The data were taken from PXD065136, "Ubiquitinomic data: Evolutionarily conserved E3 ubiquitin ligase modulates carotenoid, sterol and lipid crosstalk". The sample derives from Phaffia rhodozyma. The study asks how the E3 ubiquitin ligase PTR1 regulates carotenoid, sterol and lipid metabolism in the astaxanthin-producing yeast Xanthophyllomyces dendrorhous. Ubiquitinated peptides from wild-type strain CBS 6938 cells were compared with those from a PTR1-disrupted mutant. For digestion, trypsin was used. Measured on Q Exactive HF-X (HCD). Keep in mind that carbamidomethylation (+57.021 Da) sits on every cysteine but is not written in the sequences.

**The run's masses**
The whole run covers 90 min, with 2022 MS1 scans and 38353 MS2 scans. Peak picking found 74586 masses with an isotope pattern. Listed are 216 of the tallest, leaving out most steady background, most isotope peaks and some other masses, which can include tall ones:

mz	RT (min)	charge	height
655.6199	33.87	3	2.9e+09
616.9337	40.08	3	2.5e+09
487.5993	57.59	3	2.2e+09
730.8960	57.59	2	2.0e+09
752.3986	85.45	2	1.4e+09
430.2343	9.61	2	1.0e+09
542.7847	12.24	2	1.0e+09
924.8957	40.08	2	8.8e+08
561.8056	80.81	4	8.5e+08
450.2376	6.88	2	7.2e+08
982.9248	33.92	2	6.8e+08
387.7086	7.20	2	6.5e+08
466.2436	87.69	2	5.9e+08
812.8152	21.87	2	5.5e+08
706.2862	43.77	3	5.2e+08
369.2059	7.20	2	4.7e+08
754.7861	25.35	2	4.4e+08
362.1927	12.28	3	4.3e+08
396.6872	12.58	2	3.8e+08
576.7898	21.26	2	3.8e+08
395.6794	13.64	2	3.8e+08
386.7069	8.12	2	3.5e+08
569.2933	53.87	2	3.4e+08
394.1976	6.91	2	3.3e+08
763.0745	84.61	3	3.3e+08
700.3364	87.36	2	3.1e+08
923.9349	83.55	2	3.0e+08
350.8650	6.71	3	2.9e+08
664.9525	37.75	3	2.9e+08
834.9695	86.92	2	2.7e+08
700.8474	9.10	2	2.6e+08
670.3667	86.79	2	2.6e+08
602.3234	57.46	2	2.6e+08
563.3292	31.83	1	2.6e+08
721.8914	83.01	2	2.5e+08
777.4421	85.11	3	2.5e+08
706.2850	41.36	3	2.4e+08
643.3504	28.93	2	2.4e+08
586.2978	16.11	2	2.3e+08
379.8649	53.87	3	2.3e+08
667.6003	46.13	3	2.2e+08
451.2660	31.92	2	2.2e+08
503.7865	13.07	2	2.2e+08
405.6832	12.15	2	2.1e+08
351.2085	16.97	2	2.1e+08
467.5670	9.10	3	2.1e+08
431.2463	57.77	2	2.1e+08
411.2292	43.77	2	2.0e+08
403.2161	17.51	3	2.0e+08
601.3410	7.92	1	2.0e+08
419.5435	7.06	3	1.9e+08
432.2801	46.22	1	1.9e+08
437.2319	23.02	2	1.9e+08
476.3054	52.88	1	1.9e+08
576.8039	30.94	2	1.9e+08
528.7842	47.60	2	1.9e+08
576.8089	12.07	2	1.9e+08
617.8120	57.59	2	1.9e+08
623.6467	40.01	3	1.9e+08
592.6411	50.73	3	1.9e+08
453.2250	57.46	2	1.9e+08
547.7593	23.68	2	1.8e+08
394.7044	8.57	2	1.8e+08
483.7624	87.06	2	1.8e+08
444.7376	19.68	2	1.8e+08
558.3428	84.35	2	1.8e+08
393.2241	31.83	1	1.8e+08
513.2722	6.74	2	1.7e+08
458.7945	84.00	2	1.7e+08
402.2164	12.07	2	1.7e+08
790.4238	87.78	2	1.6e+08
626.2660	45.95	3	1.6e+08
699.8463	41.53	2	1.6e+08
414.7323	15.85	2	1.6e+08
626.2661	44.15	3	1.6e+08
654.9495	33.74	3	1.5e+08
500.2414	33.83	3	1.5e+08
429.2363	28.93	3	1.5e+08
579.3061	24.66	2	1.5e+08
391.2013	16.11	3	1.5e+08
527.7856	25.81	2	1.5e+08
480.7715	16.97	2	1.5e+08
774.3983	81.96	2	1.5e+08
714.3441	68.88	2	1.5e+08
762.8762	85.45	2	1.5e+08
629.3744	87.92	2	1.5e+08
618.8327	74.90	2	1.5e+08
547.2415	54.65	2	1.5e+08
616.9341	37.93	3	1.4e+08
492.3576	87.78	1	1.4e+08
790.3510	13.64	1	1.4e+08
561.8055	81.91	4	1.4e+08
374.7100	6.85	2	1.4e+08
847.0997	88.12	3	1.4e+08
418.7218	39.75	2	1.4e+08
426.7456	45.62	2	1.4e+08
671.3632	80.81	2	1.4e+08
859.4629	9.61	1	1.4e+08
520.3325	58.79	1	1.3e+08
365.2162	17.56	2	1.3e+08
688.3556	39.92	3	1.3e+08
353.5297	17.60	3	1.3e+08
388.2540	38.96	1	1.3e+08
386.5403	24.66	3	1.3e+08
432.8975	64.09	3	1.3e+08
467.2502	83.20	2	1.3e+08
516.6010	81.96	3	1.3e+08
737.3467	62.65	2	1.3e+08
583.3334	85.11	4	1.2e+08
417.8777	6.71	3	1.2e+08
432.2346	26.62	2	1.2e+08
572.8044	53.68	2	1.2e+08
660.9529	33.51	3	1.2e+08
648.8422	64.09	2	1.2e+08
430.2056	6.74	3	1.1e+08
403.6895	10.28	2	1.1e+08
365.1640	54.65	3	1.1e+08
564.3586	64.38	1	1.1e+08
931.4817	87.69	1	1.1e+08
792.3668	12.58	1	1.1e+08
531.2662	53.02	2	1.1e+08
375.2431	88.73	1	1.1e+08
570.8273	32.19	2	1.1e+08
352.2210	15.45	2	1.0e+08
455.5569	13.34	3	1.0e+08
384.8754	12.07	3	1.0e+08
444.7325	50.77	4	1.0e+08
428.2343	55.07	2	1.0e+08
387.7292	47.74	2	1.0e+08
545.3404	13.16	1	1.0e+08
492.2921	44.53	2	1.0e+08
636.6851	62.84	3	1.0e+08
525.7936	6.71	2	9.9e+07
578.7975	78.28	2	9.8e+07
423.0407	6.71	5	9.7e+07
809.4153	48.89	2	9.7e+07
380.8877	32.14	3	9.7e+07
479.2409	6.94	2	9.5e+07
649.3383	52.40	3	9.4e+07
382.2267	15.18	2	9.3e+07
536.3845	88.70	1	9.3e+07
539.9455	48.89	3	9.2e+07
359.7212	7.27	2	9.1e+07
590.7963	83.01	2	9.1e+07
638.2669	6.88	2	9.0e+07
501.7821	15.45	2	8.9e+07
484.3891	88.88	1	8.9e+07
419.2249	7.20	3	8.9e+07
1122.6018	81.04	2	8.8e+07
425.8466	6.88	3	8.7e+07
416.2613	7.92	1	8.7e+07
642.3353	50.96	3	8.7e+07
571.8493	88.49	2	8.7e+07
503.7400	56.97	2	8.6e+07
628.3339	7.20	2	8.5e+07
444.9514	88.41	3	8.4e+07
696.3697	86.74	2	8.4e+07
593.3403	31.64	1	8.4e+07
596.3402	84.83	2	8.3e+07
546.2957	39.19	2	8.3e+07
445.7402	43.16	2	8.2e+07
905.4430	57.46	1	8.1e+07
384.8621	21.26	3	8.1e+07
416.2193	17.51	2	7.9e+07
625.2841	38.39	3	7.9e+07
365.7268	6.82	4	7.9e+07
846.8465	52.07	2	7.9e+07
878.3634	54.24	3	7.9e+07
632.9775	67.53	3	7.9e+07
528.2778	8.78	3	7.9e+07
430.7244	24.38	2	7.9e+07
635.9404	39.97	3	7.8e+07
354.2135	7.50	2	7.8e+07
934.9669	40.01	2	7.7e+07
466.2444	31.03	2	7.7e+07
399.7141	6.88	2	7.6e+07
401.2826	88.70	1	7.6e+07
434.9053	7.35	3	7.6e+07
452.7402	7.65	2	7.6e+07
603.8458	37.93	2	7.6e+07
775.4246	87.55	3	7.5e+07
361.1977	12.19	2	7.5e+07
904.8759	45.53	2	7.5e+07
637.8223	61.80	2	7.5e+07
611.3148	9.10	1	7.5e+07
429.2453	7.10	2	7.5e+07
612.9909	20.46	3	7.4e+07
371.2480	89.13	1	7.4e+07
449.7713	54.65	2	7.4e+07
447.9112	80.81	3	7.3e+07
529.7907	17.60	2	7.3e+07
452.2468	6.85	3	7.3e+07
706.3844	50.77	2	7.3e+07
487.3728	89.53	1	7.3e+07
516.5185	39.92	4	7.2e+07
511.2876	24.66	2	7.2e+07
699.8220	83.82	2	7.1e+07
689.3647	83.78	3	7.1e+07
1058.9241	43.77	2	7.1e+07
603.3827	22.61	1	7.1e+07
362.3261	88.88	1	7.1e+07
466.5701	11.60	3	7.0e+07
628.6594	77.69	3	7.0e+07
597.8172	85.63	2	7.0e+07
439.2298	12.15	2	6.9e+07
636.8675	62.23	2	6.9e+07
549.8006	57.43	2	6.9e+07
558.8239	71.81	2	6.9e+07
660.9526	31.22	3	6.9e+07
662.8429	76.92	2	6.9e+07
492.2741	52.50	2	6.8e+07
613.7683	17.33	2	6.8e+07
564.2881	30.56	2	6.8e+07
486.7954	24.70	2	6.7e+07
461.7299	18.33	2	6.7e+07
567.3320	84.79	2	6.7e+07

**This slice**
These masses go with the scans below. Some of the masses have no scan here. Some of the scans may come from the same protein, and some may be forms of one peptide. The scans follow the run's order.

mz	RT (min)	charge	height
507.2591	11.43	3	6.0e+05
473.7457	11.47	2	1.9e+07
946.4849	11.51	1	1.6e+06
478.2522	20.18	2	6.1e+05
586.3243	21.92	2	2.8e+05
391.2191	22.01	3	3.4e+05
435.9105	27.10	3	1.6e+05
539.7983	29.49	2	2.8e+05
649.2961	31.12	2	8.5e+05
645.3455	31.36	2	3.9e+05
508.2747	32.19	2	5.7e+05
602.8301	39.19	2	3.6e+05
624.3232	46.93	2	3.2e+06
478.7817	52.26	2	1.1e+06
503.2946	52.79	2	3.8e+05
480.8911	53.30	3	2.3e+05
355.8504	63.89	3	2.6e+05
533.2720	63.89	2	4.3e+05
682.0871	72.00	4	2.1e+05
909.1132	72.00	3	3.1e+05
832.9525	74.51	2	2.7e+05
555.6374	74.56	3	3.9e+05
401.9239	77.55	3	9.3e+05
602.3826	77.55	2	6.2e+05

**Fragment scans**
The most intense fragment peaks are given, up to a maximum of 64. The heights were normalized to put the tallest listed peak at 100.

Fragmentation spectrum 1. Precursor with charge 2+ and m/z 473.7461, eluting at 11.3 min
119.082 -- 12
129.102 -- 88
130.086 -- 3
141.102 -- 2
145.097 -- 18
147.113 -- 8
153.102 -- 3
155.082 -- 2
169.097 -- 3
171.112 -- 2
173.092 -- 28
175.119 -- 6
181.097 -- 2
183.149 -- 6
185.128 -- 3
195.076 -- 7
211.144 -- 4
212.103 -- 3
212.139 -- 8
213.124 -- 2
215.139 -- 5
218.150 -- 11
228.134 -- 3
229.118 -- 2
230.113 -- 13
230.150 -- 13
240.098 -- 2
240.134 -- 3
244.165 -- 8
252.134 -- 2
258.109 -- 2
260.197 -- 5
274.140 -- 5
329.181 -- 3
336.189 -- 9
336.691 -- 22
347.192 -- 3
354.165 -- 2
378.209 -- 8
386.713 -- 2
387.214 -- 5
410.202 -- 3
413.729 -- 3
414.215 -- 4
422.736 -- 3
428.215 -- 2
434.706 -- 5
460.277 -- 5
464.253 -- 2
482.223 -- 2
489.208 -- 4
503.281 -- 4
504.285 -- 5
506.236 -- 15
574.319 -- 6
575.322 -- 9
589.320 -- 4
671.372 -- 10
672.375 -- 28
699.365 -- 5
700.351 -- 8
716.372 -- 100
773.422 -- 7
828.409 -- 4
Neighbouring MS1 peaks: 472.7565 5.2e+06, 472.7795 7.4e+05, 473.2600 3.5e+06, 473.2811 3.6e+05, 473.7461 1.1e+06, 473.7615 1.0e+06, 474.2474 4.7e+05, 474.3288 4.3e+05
Peptide: TQQELEAK
P(correct): 90%
Source protein: ATPase inhibitor, mitochondrial (A0A0F7SML8, Phaffia rhodozyma)
Identified fragments: 129.102 y1-H2O | 130.086 y1-NH3 | 147.113 y1 | 212.103 b2-H2O | 218.150 y2 | 230.113 b2 | 329.181 y3-H2O | 347.192 y3 | 414.215 y7-H2O++ | 460.277 y4 | 589.320 y5 | 699.365 y6-H2O | 700.351 y6-NH3 | 828.409 y7-NH3
Probable co-eluting peptide: TATPAASTPK (2+), giving 173.092 b2 | 244.165 y2 | 274.140 b3 | 503.281 y5 | 574.319 y6 | 671.372 y7

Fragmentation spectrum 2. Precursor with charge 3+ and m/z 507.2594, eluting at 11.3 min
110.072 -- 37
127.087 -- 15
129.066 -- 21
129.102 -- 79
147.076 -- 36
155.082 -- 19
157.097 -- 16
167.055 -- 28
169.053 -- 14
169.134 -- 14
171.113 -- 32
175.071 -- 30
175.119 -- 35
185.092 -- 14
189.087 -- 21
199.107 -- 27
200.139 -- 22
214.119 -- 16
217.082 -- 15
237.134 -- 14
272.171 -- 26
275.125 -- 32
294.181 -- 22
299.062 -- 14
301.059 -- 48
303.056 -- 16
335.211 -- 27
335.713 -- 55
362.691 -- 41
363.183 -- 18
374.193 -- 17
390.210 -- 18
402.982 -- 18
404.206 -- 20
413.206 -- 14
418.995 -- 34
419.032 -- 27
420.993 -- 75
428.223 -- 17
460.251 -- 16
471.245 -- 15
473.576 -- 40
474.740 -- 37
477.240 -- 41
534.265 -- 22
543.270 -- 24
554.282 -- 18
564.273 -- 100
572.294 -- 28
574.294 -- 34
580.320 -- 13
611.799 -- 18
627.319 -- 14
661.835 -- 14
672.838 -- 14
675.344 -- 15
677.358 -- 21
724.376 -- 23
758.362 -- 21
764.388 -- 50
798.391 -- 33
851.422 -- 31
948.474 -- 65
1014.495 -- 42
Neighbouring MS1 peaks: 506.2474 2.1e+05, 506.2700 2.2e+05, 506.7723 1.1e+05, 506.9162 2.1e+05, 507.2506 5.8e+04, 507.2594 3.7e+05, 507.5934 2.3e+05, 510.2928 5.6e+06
Peptide: TPVHHPSSLSSSQR
P(correct): 99%
Source protein: Nuclear protein ES2 (A0A0F7SMG8, Phaffia rhodozyma)
Identified fragments: 110.072 immonium H | 171.113 a2 | 175.119 y1 | 199.107 b2 | 374.193 VHH internal | 390.210 y3 | 413.206 b8-H2O++ | 471.245 PVHH internal | 473.576 y13+++ | 474.740 y9++ | 477.240 y4 | 534.265 y10-H2O++ | 543.270 y10++ | 554.282 b5-H2O | 564.273 y5 | 572.294 b5 | 611.799 y11++ | 677.358 y6 | 764.388 y7 | 851.422 y8 | 948.474 y9

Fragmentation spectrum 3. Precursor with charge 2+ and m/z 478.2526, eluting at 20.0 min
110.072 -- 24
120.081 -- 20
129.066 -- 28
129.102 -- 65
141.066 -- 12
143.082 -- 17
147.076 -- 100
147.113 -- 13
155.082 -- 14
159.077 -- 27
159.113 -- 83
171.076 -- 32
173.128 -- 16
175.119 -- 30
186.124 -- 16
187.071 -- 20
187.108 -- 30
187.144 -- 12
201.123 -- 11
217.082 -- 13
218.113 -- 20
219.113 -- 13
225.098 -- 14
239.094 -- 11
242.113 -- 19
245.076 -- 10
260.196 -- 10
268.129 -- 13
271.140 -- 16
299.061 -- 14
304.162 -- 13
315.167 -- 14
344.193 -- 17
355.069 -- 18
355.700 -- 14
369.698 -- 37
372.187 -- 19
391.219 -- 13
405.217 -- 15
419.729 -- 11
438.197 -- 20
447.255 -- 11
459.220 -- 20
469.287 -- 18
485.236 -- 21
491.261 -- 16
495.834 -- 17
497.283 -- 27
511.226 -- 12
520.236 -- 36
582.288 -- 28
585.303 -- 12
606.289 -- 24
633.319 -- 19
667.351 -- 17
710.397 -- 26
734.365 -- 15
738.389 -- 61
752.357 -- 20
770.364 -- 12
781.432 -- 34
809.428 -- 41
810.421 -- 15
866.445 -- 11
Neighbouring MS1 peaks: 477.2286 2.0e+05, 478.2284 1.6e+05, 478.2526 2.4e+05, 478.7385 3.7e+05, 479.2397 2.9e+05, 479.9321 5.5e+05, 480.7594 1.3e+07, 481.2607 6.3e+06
Peptide: unassigned

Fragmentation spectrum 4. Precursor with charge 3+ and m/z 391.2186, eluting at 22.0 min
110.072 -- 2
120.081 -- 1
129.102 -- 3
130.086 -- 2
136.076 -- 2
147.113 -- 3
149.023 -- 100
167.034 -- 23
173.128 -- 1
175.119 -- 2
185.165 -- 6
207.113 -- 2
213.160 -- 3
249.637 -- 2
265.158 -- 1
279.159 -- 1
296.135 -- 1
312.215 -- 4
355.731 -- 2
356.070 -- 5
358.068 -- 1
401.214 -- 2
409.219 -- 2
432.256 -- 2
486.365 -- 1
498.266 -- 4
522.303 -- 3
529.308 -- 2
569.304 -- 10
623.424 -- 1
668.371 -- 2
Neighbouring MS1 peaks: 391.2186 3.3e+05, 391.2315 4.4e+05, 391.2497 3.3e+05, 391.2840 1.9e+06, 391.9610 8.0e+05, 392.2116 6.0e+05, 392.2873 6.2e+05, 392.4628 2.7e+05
Peptide: IEK[GG]ASPSLGR
P(correct): 90%
Source protein: Ubiquitin carboxyl-terminal hydrolase (A0A0F7SXA1, Phaffia rhodozyma)
Identified fragments: 175.119 y1 | 265.158 y5++ | 432.256 y4 | 529.308 y5
Probable co-eluting peptide: ASHLLIK (2+), giving 147.113 y1 | 296.135 b3 | 409.219 b4 | 486.365 y4 | 522.303 b5 | 623.424 y5

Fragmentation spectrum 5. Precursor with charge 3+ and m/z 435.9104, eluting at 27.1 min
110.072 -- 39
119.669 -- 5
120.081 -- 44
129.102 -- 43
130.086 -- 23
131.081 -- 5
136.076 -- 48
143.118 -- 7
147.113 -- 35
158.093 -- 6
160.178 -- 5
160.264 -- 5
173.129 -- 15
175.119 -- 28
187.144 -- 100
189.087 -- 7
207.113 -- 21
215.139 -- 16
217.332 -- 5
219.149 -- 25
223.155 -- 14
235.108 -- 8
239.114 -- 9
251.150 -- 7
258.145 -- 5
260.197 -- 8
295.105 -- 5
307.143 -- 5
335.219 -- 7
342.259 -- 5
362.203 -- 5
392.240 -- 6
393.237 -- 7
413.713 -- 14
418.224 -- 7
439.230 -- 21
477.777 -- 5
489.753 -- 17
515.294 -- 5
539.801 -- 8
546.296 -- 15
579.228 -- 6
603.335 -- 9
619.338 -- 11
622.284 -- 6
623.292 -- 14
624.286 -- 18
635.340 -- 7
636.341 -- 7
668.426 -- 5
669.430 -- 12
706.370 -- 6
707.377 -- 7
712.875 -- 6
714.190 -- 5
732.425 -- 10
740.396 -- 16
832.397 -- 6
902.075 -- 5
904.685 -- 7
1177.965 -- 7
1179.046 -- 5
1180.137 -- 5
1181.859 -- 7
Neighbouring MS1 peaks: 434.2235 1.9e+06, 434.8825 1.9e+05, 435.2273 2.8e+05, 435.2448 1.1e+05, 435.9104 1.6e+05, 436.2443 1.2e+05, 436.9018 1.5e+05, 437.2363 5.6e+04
Peptide: TLITHHDEVIK
P(correct): 99%
Source protein: DNA repair protein RAD50 (A0A0F7SP04, Phaffia rhodozyma)
Identified fragments: 110.072 immonium H | 129.102 y1-H2O | 130.086 y1-NH3 | 147.113 y1 | 187.144 a2 | 215.139 b2 | 260.197 y2 | 439.230 y7++ | 489.753 y8++ | 546.296 y9++ | 603.335 y5 | 740.396 y6

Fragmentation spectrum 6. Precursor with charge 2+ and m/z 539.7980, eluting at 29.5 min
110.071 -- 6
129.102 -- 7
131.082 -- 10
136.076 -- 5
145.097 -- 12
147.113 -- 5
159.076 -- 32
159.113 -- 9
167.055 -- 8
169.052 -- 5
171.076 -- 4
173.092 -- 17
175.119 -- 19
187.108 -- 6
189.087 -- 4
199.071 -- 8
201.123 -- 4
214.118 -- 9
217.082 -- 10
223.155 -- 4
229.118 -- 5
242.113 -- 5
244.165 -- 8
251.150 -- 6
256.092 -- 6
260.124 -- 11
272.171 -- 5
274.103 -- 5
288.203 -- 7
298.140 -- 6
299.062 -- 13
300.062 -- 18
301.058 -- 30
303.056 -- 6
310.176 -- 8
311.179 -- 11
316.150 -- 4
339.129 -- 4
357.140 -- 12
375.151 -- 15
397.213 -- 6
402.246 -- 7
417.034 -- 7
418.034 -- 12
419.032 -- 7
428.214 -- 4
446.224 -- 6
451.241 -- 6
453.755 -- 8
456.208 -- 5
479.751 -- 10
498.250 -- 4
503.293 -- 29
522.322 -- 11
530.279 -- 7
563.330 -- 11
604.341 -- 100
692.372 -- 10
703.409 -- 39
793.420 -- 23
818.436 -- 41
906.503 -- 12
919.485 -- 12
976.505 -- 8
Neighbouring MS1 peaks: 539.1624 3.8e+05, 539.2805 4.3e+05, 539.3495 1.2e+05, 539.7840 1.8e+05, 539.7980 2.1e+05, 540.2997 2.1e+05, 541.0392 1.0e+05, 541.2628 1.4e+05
Peptide: TALTEYKPR
P(correct): 99%
Source protein: Ubiquitin carboxyl-terminal hydrolase (A0A0F7SXA1, Phaffia rhodozyma)
Identified fragments: 136.076 immonium Y | 145.097 a2 | 173.092 b2 | 175.119 y1 | 272.171 y2 | 397.213 y6++ | 453.755 y7++ | 563.330 y4 | 692.372 y5 | 793.420 y6 | 906.503 y7

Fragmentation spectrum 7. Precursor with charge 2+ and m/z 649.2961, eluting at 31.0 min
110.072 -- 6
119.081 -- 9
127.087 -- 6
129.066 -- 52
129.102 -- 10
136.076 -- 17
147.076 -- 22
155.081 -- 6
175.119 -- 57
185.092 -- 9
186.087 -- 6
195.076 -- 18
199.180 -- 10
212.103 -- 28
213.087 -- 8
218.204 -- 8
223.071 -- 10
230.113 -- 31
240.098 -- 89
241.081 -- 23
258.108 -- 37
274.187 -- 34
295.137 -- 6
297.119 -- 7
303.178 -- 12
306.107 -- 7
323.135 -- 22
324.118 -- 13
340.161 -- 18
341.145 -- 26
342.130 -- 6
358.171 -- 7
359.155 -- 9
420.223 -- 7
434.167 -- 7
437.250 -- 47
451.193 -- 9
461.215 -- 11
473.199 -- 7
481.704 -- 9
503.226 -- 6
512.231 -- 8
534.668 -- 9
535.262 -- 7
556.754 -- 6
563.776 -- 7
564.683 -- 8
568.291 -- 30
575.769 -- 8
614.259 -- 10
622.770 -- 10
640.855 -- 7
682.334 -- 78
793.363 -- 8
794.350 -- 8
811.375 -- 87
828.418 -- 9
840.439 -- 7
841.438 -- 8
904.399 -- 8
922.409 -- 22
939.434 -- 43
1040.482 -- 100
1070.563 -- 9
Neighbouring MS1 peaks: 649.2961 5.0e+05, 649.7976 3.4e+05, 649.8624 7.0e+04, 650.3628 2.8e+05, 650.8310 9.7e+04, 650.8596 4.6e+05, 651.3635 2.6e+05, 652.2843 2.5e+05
Peptide: EQTQENMYVR
P(correct): 99%
Source protein: ATPase inhibitor, mitochondrial (A0A0F7SML8, Phaffia rhodozyma)
Identified fragments: 136.076 immonium Y | 175.119 y1 | 230.113 a2 | 240.098 b2-H2O | 241.081 b2-NH3 | 258.108 b2 | 274.187 y2 | 340.161 QTQ-H2O internal | 341.145 b3-H2O | 342.130 b3-NH3 | 358.171 QTQ internal | 359.155 b3 | 420.223 y3-NH3 | 437.250 y3 | 461.215 y7-H2O++ | 473.199 TQEN internal | 512.231 y8-NH3++ | 568.291 y4 | 575.769 y9-H2O++ | 682.334 y5 | 793.363 y6-H2O | 794.350 y6-NH3 | 811.375 y6 | 922.409 y7-NH3 | 939.434 y7 | 1040.482 y8

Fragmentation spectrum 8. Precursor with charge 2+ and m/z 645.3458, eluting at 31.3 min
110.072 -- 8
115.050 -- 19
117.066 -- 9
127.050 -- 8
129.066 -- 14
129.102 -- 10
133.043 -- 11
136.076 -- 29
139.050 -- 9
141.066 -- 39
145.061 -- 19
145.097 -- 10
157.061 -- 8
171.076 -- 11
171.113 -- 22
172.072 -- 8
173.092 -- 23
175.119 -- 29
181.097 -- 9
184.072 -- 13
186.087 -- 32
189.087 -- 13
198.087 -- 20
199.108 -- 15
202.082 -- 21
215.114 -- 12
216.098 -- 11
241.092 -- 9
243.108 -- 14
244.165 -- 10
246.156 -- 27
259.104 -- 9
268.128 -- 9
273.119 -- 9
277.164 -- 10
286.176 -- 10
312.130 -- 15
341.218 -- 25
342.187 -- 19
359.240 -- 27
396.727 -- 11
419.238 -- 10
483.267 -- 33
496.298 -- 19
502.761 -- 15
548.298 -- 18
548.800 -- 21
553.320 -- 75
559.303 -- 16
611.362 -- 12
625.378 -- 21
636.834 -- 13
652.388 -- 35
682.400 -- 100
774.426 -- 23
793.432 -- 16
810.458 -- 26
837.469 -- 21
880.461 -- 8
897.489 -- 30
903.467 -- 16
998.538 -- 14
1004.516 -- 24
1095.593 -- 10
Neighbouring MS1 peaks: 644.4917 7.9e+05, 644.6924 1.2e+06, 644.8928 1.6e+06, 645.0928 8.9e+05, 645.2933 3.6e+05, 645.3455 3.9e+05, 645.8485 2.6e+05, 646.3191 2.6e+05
Relative to scan 6, the neutral mass is about 211.10 Da heavier. Recurring here: scan 6's b2. Moved by the same mass, divided by the ion's charge: scan 6's y2 to 483.267 (y4 here), y4 to 774.426 (y6 here), y5 to 903.467 (y7 here), y6 to 1004.516 (y8 here), y6++ to 502.761 (y8++ here).
Peptide: TALTEYKPRPN
P(correct): 99%
Source protein: Ubiquitin carboxyl-terminal hydrolase (A0A0F7SXA1, Phaffia rhodozyma)
Identified fragments: 115.050 y1-H2O | 136.076 immonium Y | 145.097 a2 | 173.092 b2 | 286.176 b3 | 483.267 y4 | 502.761 y8++ | 559.303 y9++ | 611.362 y5 | 636.834 p-NH3++ | 774.426 y6 | 903.467 y7 | 1004.516 y8

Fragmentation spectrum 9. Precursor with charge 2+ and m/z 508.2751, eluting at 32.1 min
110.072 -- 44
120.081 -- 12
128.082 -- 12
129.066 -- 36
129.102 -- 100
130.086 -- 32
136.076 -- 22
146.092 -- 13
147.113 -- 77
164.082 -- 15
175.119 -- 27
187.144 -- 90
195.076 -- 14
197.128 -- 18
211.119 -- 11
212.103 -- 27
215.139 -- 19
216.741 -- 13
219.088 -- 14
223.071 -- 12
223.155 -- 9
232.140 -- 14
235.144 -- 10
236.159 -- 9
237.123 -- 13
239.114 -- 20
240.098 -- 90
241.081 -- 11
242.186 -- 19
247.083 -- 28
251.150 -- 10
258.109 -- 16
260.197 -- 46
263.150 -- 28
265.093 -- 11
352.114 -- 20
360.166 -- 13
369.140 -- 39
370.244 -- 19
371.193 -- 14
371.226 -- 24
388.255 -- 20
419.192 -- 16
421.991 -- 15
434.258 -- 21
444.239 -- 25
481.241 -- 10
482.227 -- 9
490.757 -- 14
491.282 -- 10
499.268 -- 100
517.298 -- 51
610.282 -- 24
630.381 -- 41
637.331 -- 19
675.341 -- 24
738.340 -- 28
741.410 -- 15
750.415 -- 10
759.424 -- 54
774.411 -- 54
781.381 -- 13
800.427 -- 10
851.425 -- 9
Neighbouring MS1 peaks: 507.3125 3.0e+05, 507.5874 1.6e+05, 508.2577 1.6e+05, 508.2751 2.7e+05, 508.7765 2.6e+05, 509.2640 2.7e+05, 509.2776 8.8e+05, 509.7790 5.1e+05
Peptide: QQELEQLK
P(correct): 99%
Source protein: ATPase inhibitor, mitochondrial (A0A0F7SML8, Phaffia rhodozyma)
Identified fragments: 129.102 y1-H2O | 130.086 y1-NH3 | 147.113 y1 | 239.114 b2-H2O | 240.098 b2-NH3 | 242.186 y2-H2O | 258.109 QE internal | 260.197 y2 | 369.140 b3-NH3 | 370.244 y3-H2O | 371.193 QEL internal | 371.226 y3-NH3 | 388.255 y3 | 481.241 b4-H2O | 482.227 b4-NH3 | 499.268 p-H2O++ | 517.298 y4 | 610.282 b5-H2O | 630.381 y5 | 738.340 b6-H2O | 741.410 y6-H2O | 759.424 y6 | 851.425 b7-H2O

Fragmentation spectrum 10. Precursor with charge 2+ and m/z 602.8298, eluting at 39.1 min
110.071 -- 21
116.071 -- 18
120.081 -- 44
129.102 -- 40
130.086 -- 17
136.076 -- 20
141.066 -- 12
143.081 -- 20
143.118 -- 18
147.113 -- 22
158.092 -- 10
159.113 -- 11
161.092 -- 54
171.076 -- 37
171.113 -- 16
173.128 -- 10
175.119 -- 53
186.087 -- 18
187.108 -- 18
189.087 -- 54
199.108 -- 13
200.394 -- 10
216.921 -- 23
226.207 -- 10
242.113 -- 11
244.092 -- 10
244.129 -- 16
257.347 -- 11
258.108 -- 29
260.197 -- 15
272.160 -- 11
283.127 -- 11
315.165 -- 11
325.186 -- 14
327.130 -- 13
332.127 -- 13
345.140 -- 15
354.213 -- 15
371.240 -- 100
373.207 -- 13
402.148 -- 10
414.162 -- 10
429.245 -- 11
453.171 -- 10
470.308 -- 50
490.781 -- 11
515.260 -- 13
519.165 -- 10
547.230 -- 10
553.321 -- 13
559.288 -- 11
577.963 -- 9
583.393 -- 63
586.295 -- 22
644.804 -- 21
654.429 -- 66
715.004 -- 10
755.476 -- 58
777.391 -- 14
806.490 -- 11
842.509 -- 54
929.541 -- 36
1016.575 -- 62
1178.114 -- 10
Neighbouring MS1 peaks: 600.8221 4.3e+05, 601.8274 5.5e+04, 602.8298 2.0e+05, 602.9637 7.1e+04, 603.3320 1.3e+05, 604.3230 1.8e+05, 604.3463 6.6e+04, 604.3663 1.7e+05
Peptide: TSSSSTALVPVR
P(correct): 99%
Source protein: Nuclear protein ES2 (A0A0F7SMG8, Phaffia rhodozyma)
Identified fragments: 158.092 y1-NH3 | 161.092 a2 | 171.076 b2-H2O | 175.119 y1 | 189.087 b2 | 258.108 b3-H2O | 345.140 b4-H2O | 354.213 y3-NH3 | 371.240 y3 | 373.207 STAL internal | 470.308 y4 | 583.393 y5 | 654.429 y6 | 755.476 y7 | 842.509 y8 | 929.541 y9 | 1016.575 y10

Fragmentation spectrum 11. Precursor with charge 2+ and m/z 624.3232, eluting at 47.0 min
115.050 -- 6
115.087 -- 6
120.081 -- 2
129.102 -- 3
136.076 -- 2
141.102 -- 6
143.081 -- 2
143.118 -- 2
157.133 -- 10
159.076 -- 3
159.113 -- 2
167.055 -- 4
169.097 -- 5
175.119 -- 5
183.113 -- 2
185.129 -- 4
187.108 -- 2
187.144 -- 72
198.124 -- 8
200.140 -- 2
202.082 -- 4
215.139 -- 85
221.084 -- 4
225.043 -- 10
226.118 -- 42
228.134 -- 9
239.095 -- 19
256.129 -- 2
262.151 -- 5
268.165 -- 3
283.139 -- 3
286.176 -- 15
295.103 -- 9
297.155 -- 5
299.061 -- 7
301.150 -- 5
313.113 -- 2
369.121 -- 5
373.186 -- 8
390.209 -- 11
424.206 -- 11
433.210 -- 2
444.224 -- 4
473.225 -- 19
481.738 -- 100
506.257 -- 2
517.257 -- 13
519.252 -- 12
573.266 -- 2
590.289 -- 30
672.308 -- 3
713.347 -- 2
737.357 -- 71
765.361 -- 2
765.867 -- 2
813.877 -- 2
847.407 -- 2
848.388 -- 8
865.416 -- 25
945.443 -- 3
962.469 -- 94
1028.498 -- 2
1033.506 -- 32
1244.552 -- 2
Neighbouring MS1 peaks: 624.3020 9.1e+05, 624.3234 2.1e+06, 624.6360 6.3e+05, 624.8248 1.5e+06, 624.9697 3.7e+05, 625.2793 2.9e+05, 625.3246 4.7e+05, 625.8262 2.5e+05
Peptide: TLAPQFAEQSR
P(correct): 99%
Source protein: Ubiquitin carboxyl-terminal hydrolase (A0A0F7SXA1, Phaffia rhodozyma)
Identified fragments: 120.081 immonium F | 141.102 AP-CO internal | 157.133 LA-CO internal | 169.097 AP internal | 175.119 y1 | 185.129 LA internal | 187.144 a2 | 198.124 PQ-CO internal | 215.139 b2 | 226.118 PQ internal | 262.151 y2 | 268.165 b3-H2O | 286.176 b3 | 297.155 APQ internal | 373.186 y3-NH3 | 390.209 y3 | 424.206 y7-H2O++ | 433.210 y7++ | 444.224 APQF internal | 473.225 y8-NH3++ | 481.738 y8++ | 517.257 y9++ | 519.252 y4 | 573.266 y5-NH3 | 590.289 y5 | 737.357 y6 | 847.407 y7-H2O | 848.388 y7-NH3 | 865.416 y7 | 945.443 y8-NH3 | 962.469 y8 | 1033.506 y9

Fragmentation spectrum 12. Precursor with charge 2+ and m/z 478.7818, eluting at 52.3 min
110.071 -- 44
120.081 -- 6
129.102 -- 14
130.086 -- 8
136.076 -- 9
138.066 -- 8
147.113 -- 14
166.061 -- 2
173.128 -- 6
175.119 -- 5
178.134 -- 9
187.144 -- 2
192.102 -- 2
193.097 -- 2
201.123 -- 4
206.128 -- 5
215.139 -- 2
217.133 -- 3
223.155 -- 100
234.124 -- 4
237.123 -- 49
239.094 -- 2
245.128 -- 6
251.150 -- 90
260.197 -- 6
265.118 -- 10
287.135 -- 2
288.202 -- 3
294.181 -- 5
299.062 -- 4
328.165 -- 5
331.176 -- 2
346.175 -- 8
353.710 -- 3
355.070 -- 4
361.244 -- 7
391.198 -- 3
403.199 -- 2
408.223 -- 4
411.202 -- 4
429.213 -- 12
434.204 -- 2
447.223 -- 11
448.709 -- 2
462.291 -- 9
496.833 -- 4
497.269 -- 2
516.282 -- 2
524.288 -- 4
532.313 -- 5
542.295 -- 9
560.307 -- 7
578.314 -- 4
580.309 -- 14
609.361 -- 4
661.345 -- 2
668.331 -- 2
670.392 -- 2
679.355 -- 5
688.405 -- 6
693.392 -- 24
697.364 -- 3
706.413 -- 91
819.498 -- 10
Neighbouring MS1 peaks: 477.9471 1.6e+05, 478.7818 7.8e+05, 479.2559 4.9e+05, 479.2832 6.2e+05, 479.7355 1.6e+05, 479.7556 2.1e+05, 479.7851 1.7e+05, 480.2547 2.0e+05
Peptide: HLPFTTLK
P(correct): 99%
Source protein: Meiotic cell division protein Pelota/DOM34 (A0A0F7SFF0, Phaffia rhodozyma)
Identified fragments: 110.071 immonium H | 120.081 immonium F | 129.102 y1-H2O | 130.086 y1-NH3 | 147.113 y1 | 187.144 TL-CO internal | 215.139 TL internal | 217.133 PF-CO internal | 223.155 a2 | 245.128 PF internal | 251.150 b2 | 260.197 y2 | 328.165 PFT-H2O internal | 346.175 PFT internal | 353.710 y6++ | 361.244 y3 | 447.223 PFTT internal | 462.291 y4 | 560.307 PFTTL internal | 578.314 b5-H2O | 609.361 y5 | 679.355 b6-H2O | 688.405 y6-H2O | 697.364 b6 | 706.413 y6 | 819.498 y7

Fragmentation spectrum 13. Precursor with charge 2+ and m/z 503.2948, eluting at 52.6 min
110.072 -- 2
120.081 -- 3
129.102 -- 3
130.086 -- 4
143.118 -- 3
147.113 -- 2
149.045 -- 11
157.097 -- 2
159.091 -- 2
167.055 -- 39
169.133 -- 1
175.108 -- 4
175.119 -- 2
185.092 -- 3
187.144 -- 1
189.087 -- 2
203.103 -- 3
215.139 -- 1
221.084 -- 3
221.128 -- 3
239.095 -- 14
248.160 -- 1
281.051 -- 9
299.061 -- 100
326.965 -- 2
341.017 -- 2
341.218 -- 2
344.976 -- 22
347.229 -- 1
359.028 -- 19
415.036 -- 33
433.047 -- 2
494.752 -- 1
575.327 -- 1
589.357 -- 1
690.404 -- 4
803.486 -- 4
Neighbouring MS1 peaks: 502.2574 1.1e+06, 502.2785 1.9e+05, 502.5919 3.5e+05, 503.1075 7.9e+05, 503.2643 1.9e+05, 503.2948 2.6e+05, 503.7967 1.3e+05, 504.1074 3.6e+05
Peptide: TTLTLEVTK
P(correct): 90%
Source protein: Meiotic cell division protein Pelota/DOM34 (A0A0F7SFF0, Phaffia rhodozyma)
Identified fragments: 129.102 y1-H2O | 130.086 y1-NH3 | 147.113 y1 | 175.108 a2 | 185.092 b2-H2O | 203.103 b2 | 248.160 y2 | 347.229 y3 | 589.357 y5 | 690.404 y6 | 803.486 y7

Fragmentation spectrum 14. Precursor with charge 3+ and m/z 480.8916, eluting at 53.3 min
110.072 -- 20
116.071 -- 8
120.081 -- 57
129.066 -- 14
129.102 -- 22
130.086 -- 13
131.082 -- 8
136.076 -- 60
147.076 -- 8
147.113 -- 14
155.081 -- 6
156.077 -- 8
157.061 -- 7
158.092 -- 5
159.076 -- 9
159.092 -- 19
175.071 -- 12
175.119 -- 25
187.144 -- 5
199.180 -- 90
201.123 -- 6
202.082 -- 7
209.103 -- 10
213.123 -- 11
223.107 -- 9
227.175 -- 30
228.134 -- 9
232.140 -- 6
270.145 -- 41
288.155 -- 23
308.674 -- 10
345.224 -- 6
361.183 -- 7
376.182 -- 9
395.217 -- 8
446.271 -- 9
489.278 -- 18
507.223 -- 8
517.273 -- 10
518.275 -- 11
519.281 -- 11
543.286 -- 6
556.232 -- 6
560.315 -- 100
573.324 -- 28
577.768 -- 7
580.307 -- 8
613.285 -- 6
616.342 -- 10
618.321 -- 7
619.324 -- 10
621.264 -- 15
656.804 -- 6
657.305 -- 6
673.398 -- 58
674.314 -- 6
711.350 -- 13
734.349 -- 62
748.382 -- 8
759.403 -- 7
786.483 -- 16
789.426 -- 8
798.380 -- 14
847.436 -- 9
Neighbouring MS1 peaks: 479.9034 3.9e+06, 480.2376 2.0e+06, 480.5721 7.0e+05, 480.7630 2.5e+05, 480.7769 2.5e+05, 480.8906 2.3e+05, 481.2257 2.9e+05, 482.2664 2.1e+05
Peptide: GASADSGHYMAFVK
P(correct): 65%
Source protein: Ubiquitin carboxyl-terminal hydrolase (A0A0F7SXA1, Phaffia rhodozyma), if the peptide is right
Identified fragments: 110.072 immonium H | 120.081 immonium F | 129.066 b2 | 129.102 y1-H2O | 130.086 y1-NH3 | 136.076 immonium Y | 147.113 y1 | 577.768 y10++ | 613.285 y11++ | 656.804 y12++ | 657.305 y12++ iso1
Probable co-eluting peptide: SSLIANISR (2+), giving 175.071 b2 | 175.119 y1 | 288.155 b3 | 489.278 y4 | 560.315 y5 | 673.398 y6 | 786.483 y7

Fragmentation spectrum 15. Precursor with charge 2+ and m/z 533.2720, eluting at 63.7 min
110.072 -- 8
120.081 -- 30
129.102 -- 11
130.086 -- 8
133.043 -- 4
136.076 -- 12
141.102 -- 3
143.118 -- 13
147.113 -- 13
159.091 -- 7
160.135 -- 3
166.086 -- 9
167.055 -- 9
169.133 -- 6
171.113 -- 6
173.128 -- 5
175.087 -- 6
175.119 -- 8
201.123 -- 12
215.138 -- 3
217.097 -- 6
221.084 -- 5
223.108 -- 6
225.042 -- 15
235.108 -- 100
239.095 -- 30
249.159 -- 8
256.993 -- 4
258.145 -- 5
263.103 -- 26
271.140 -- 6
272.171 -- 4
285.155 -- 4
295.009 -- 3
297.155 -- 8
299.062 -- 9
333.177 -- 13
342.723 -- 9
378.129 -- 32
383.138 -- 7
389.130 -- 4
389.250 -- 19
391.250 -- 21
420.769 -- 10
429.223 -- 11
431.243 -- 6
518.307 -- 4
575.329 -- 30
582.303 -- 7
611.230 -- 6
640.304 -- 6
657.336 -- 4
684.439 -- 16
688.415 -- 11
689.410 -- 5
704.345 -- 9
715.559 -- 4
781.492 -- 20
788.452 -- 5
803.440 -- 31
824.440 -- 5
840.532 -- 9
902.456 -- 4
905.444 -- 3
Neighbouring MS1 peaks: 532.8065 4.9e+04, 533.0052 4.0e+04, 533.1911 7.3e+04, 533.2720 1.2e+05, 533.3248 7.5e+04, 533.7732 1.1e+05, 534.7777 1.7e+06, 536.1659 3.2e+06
Peptide: DFDIWK[GG]K
P(correct): 99%
Source protein: Meiotic cell division protein Pelota/DOM34 (A0A0F7SFF0, Phaffia rhodozyma)
Identified fragments: 120.081 immonium F | 129.102 y1-H2O | 130.086 y1-NH3 | 147.113 y1 | 159.091 immonium W | 235.108 a2 | 263.103 b2 | 378.129 b3 | 389.250 y2 | 429.223 WK[GG] internal | 575.329 y3 | 657.336 DIWK[GG] internal | 688.415 y4 | 803.440 y5

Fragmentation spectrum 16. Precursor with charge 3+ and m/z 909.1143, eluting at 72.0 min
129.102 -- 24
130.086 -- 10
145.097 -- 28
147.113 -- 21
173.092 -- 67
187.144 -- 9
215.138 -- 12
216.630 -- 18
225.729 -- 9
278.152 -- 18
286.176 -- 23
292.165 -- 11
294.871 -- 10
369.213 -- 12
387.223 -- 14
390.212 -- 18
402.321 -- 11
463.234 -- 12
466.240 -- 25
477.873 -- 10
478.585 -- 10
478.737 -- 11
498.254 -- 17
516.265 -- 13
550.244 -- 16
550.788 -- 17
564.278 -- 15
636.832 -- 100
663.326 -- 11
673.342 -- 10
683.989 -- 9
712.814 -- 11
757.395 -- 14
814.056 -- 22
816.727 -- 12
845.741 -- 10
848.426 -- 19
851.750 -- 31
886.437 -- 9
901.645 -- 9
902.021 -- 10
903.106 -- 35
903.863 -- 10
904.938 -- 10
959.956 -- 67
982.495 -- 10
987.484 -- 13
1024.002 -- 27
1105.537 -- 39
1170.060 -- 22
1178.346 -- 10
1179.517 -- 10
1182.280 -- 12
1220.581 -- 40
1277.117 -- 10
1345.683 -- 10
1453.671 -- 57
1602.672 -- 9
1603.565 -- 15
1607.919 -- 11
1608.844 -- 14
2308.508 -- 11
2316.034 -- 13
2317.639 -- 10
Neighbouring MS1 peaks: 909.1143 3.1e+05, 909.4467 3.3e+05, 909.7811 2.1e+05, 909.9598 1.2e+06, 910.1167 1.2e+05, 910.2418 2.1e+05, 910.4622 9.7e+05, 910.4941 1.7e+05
Against scan 8, the neutral mass is about 1435.64 Da heavier. Shared peaks include scan 8's b2 and b3. Shifted by that mass, divided by the ion's charge: that scan's y8++ to 1220.581 (y23++ here), y9++ to 1277.117 (y24++ here).
Peptide: TALTEYKPRPN[Deamidated]GAFGTGDNGLTNAMK
P(correct): 85%
Source protein: Ubiquitin carboxyl-terminal hydrolase (A0A0F7SXA1, Phaffia rhodozyma)
Identified fragments: 129.102 y1-H2O | 130.086 y1-NH3 | 145.097 a2 | 147.113 y1 | 173.092 b2 | 187.144 LT-CO internal | 215.138 LT internal | 278.152 y2 | 286.176 b3 | 292.165 YK internal | 369.213 b4-H2O | 387.223 b4 | 463.234 y4 | 466.240 PRPN[Deamidated] internal | 498.254 b5-H2O | 516.265 b5 | 564.278 y5 | 636.832 b11++ | 814.056 y23+++ | 848.426 y8 | 851.750 y24+++ | 903.106 p-H2O+++ | 959.956 y19++ | 1024.002 y20++ | 1105.537 y21++ | 1170.060 y22++ | 1220.581 y23++ | 1277.117 y24++ | 1453.671 y15

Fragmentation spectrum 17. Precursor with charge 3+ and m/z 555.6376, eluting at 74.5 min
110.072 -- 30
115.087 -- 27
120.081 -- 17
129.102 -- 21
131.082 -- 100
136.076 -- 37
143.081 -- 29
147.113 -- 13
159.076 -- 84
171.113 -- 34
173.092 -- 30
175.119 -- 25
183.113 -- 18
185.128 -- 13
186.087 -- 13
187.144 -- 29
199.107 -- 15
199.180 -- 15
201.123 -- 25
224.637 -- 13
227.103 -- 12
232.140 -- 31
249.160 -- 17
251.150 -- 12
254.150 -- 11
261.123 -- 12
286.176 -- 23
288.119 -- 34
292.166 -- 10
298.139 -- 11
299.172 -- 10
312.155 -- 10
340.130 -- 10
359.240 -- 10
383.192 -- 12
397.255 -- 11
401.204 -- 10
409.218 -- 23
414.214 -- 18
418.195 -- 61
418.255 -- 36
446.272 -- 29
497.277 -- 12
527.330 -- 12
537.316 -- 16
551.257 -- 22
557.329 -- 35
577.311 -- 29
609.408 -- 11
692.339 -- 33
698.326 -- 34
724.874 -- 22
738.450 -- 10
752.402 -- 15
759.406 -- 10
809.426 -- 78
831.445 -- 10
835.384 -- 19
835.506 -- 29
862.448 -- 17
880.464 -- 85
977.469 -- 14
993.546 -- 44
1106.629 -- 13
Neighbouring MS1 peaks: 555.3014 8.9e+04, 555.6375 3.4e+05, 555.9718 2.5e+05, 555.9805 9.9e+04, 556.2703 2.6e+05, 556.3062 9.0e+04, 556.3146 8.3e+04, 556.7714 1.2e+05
Peptide: SAEVTALLAGTK[GG]YAR
P(correct): 99%
Source protein: Meiotic cell division protein Pelota/DOM34 (A0A0F7SFF0, Phaffia rhodozyma)
Identified fragments: 131.082 a2 | 136.076 immonium Y | 159.076 b2 | 175.119 y1 | 286.176 TAL internal | 288.119 b3 | 401.204 AEVT internal | 409.218 y3 | 497.277 y8++ | 752.402 y5 | 809.426 y6 | 862.448 y7-H2O | 880.464 y7 | 993.546 y8 | 1106.629 y9

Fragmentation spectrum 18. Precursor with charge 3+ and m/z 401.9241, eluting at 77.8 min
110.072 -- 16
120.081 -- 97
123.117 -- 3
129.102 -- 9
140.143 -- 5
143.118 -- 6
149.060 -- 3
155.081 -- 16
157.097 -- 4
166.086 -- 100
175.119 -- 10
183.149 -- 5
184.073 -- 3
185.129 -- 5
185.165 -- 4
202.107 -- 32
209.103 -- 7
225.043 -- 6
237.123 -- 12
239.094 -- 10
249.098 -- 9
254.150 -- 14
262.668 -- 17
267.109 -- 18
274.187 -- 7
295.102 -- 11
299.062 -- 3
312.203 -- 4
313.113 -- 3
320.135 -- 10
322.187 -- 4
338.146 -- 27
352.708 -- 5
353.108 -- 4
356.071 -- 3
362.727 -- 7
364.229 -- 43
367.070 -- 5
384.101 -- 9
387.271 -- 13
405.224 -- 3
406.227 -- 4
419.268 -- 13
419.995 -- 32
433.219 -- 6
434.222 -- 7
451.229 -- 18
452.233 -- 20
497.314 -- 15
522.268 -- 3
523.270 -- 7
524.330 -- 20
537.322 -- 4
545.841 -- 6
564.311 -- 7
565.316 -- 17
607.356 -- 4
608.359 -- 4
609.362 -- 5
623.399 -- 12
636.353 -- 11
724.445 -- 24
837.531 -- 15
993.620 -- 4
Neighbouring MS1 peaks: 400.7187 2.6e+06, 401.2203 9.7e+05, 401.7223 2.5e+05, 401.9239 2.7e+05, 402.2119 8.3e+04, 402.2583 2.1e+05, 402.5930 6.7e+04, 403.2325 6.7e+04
Peptide: LPGVLTVHLVR
P(correct): 99%
Source protein: Ubiquitin carboxyl-terminal hydrolase (A0A0F7SXA1, Phaffia rhodozyma)
Identified fragments: 110.072 immonium H | 175.119 y1 | 183.149 a2 | 254.150 PGV internal | 262.668 y4++ | 274.187 y2 | 312.203 y5++ | 362.727 y6++ | 364.229 y10+++ | 387.271 y3 | 419.268 y7++ | 497.314 y9++ | 524.330 y4 | 537.322 y10-NH3++ | 545.841 y10++ | 623.399 y5 | 724.445 y6 | 837.531 y7 | 993.620 y9

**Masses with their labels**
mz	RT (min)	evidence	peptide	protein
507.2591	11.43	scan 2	TPVHHPSSLSSSQR	Nuclear protein ES2 (A0A0F7SMG8)
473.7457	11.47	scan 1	TQQELEAK	ATPase inhibitor, mitochondrial (A0A0F7SML8)
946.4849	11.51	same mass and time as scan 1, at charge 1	TQQELEAK	ATPase inhibitor, mitochondrial (A0A0F7SML8)
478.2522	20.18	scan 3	unassigned	-
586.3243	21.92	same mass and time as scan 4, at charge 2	IEK[GG]ASPSLGR	Ubiquitin carboxyl-terminal hydrolase (A0A0F7SXA1)
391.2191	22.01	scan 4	IEK[GG]ASPSLGR	Ubiquitin carboxyl-terminal hydrolase (A0A0F7SXA1)
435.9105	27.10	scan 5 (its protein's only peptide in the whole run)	TLITHHDEVIK	DNA repair protein RAD50 (A0A0F7SP04) (rests on one peptide)
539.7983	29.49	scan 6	TALTEYKPR	Ubiquitin carboxyl-terminal hydrolase (A0A0F7SXA1)
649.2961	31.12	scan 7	EQTQENMYVR	ATPase inhibitor, mitochondrial (A0A0F7SML8)
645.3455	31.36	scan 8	TALTEYKPRPN	Ubiquitin carboxyl-terminal hydrolase (A0A0F7SXA1)
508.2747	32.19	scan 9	QQELEQLK	ATPase inhibitor, mitochondrial (A0A0F7SML8)
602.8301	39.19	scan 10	TSSSSTALVPVR	Nuclear protein ES2 (A0A0F7SMG8)
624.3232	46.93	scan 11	TLAPQFAEQSR	Ubiquitin carboxyl-terminal hydrolase (A0A0F7SXA1)
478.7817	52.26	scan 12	HLPFTTLK	Meiotic cell division protein Pelota/DOM34 (A0A0F7SFF0)
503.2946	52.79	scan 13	TTLTLEVTK	Meiotic cell division protein Pelota/DOM34 (A0A0F7SFF0)
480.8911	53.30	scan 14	GASADSGHYMAFVK (uncertain)	Ubiquitin carboxyl-terminal hydrolase (A0A0F7SXA1), if the peptide is right
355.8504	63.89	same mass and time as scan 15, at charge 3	DFDIWK[GG]K	Meiotic cell division protein Pelota/DOM34 (A0A0F7SFF0)
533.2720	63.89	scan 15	DFDIWK[GG]K	Meiotic cell division protein Pelota/DOM34 (A0A0F7SFF0)
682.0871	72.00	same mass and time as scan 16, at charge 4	TALTEYKPRPN[Deamidated]GAFGTGDNGLTNAMK	Ubiquitin carboxyl-terminal hydrolase (A0A0F7SXA1)
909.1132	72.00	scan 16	TALTEYKPRPN[Deamidated]GAFGTGDNGLTNAMK	Ubiquitin carboxyl-terminal hydrolase (A0A0F7SXA1)
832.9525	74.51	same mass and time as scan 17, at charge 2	SAEVTALLAGTK[GG]YAR	Meiotic cell division protein Pelota/DOM34 (A0A0F7SFF0)
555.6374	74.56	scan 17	SAEVTALLAGTK[GG]YAR	Meiotic cell division protein Pelota/DOM34 (A0A0F7SFF0)
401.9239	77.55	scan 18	LPGVLTVHLVR	Ubiquitin carboxyl-terminal hydrolase (A0A0F7SXA1)
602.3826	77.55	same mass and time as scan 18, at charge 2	LPGVLTVHLVR	Ubiquitin carboxyl-terminal hydrolase (A0A0F7SXA1)

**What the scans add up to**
- Scans 1, 7 and 9: 3 peptides of ATPase inhibitor, mitochondrial (A0A0F7SML8, Phaffia rhodozyma). These scans cover residues 40-57 and 63-70 of its 91 residues.
- Scans 2 and 10: 2 peptides of Nuclear protein ES2 (A0A0F7SMG8, Phaffia rhodozyma). These scans cover residues 33-44 and 151-164 of its 658 residues.
- Scans 4, 6, 8, 11, 16 and 18: 6 peptides of Ubiquitin carboxyl-terminal hydrolase (A0A0F7SXA1, Phaffia rhodozyma). These scans cover residues 555-580, 604-614, 703-712 and 725-735 of its 964 residues. Scan 14 may belong here too.
- Scans 12, 13, 15 and 17: 4 peptides of Meiotic cell division protein Pelota/DOM34 (A0A0F7SFF0, Phaffia rhodozyma). These scans cover residues 546-554, 611-617, 699-706 and 762-776 of its 909 residues.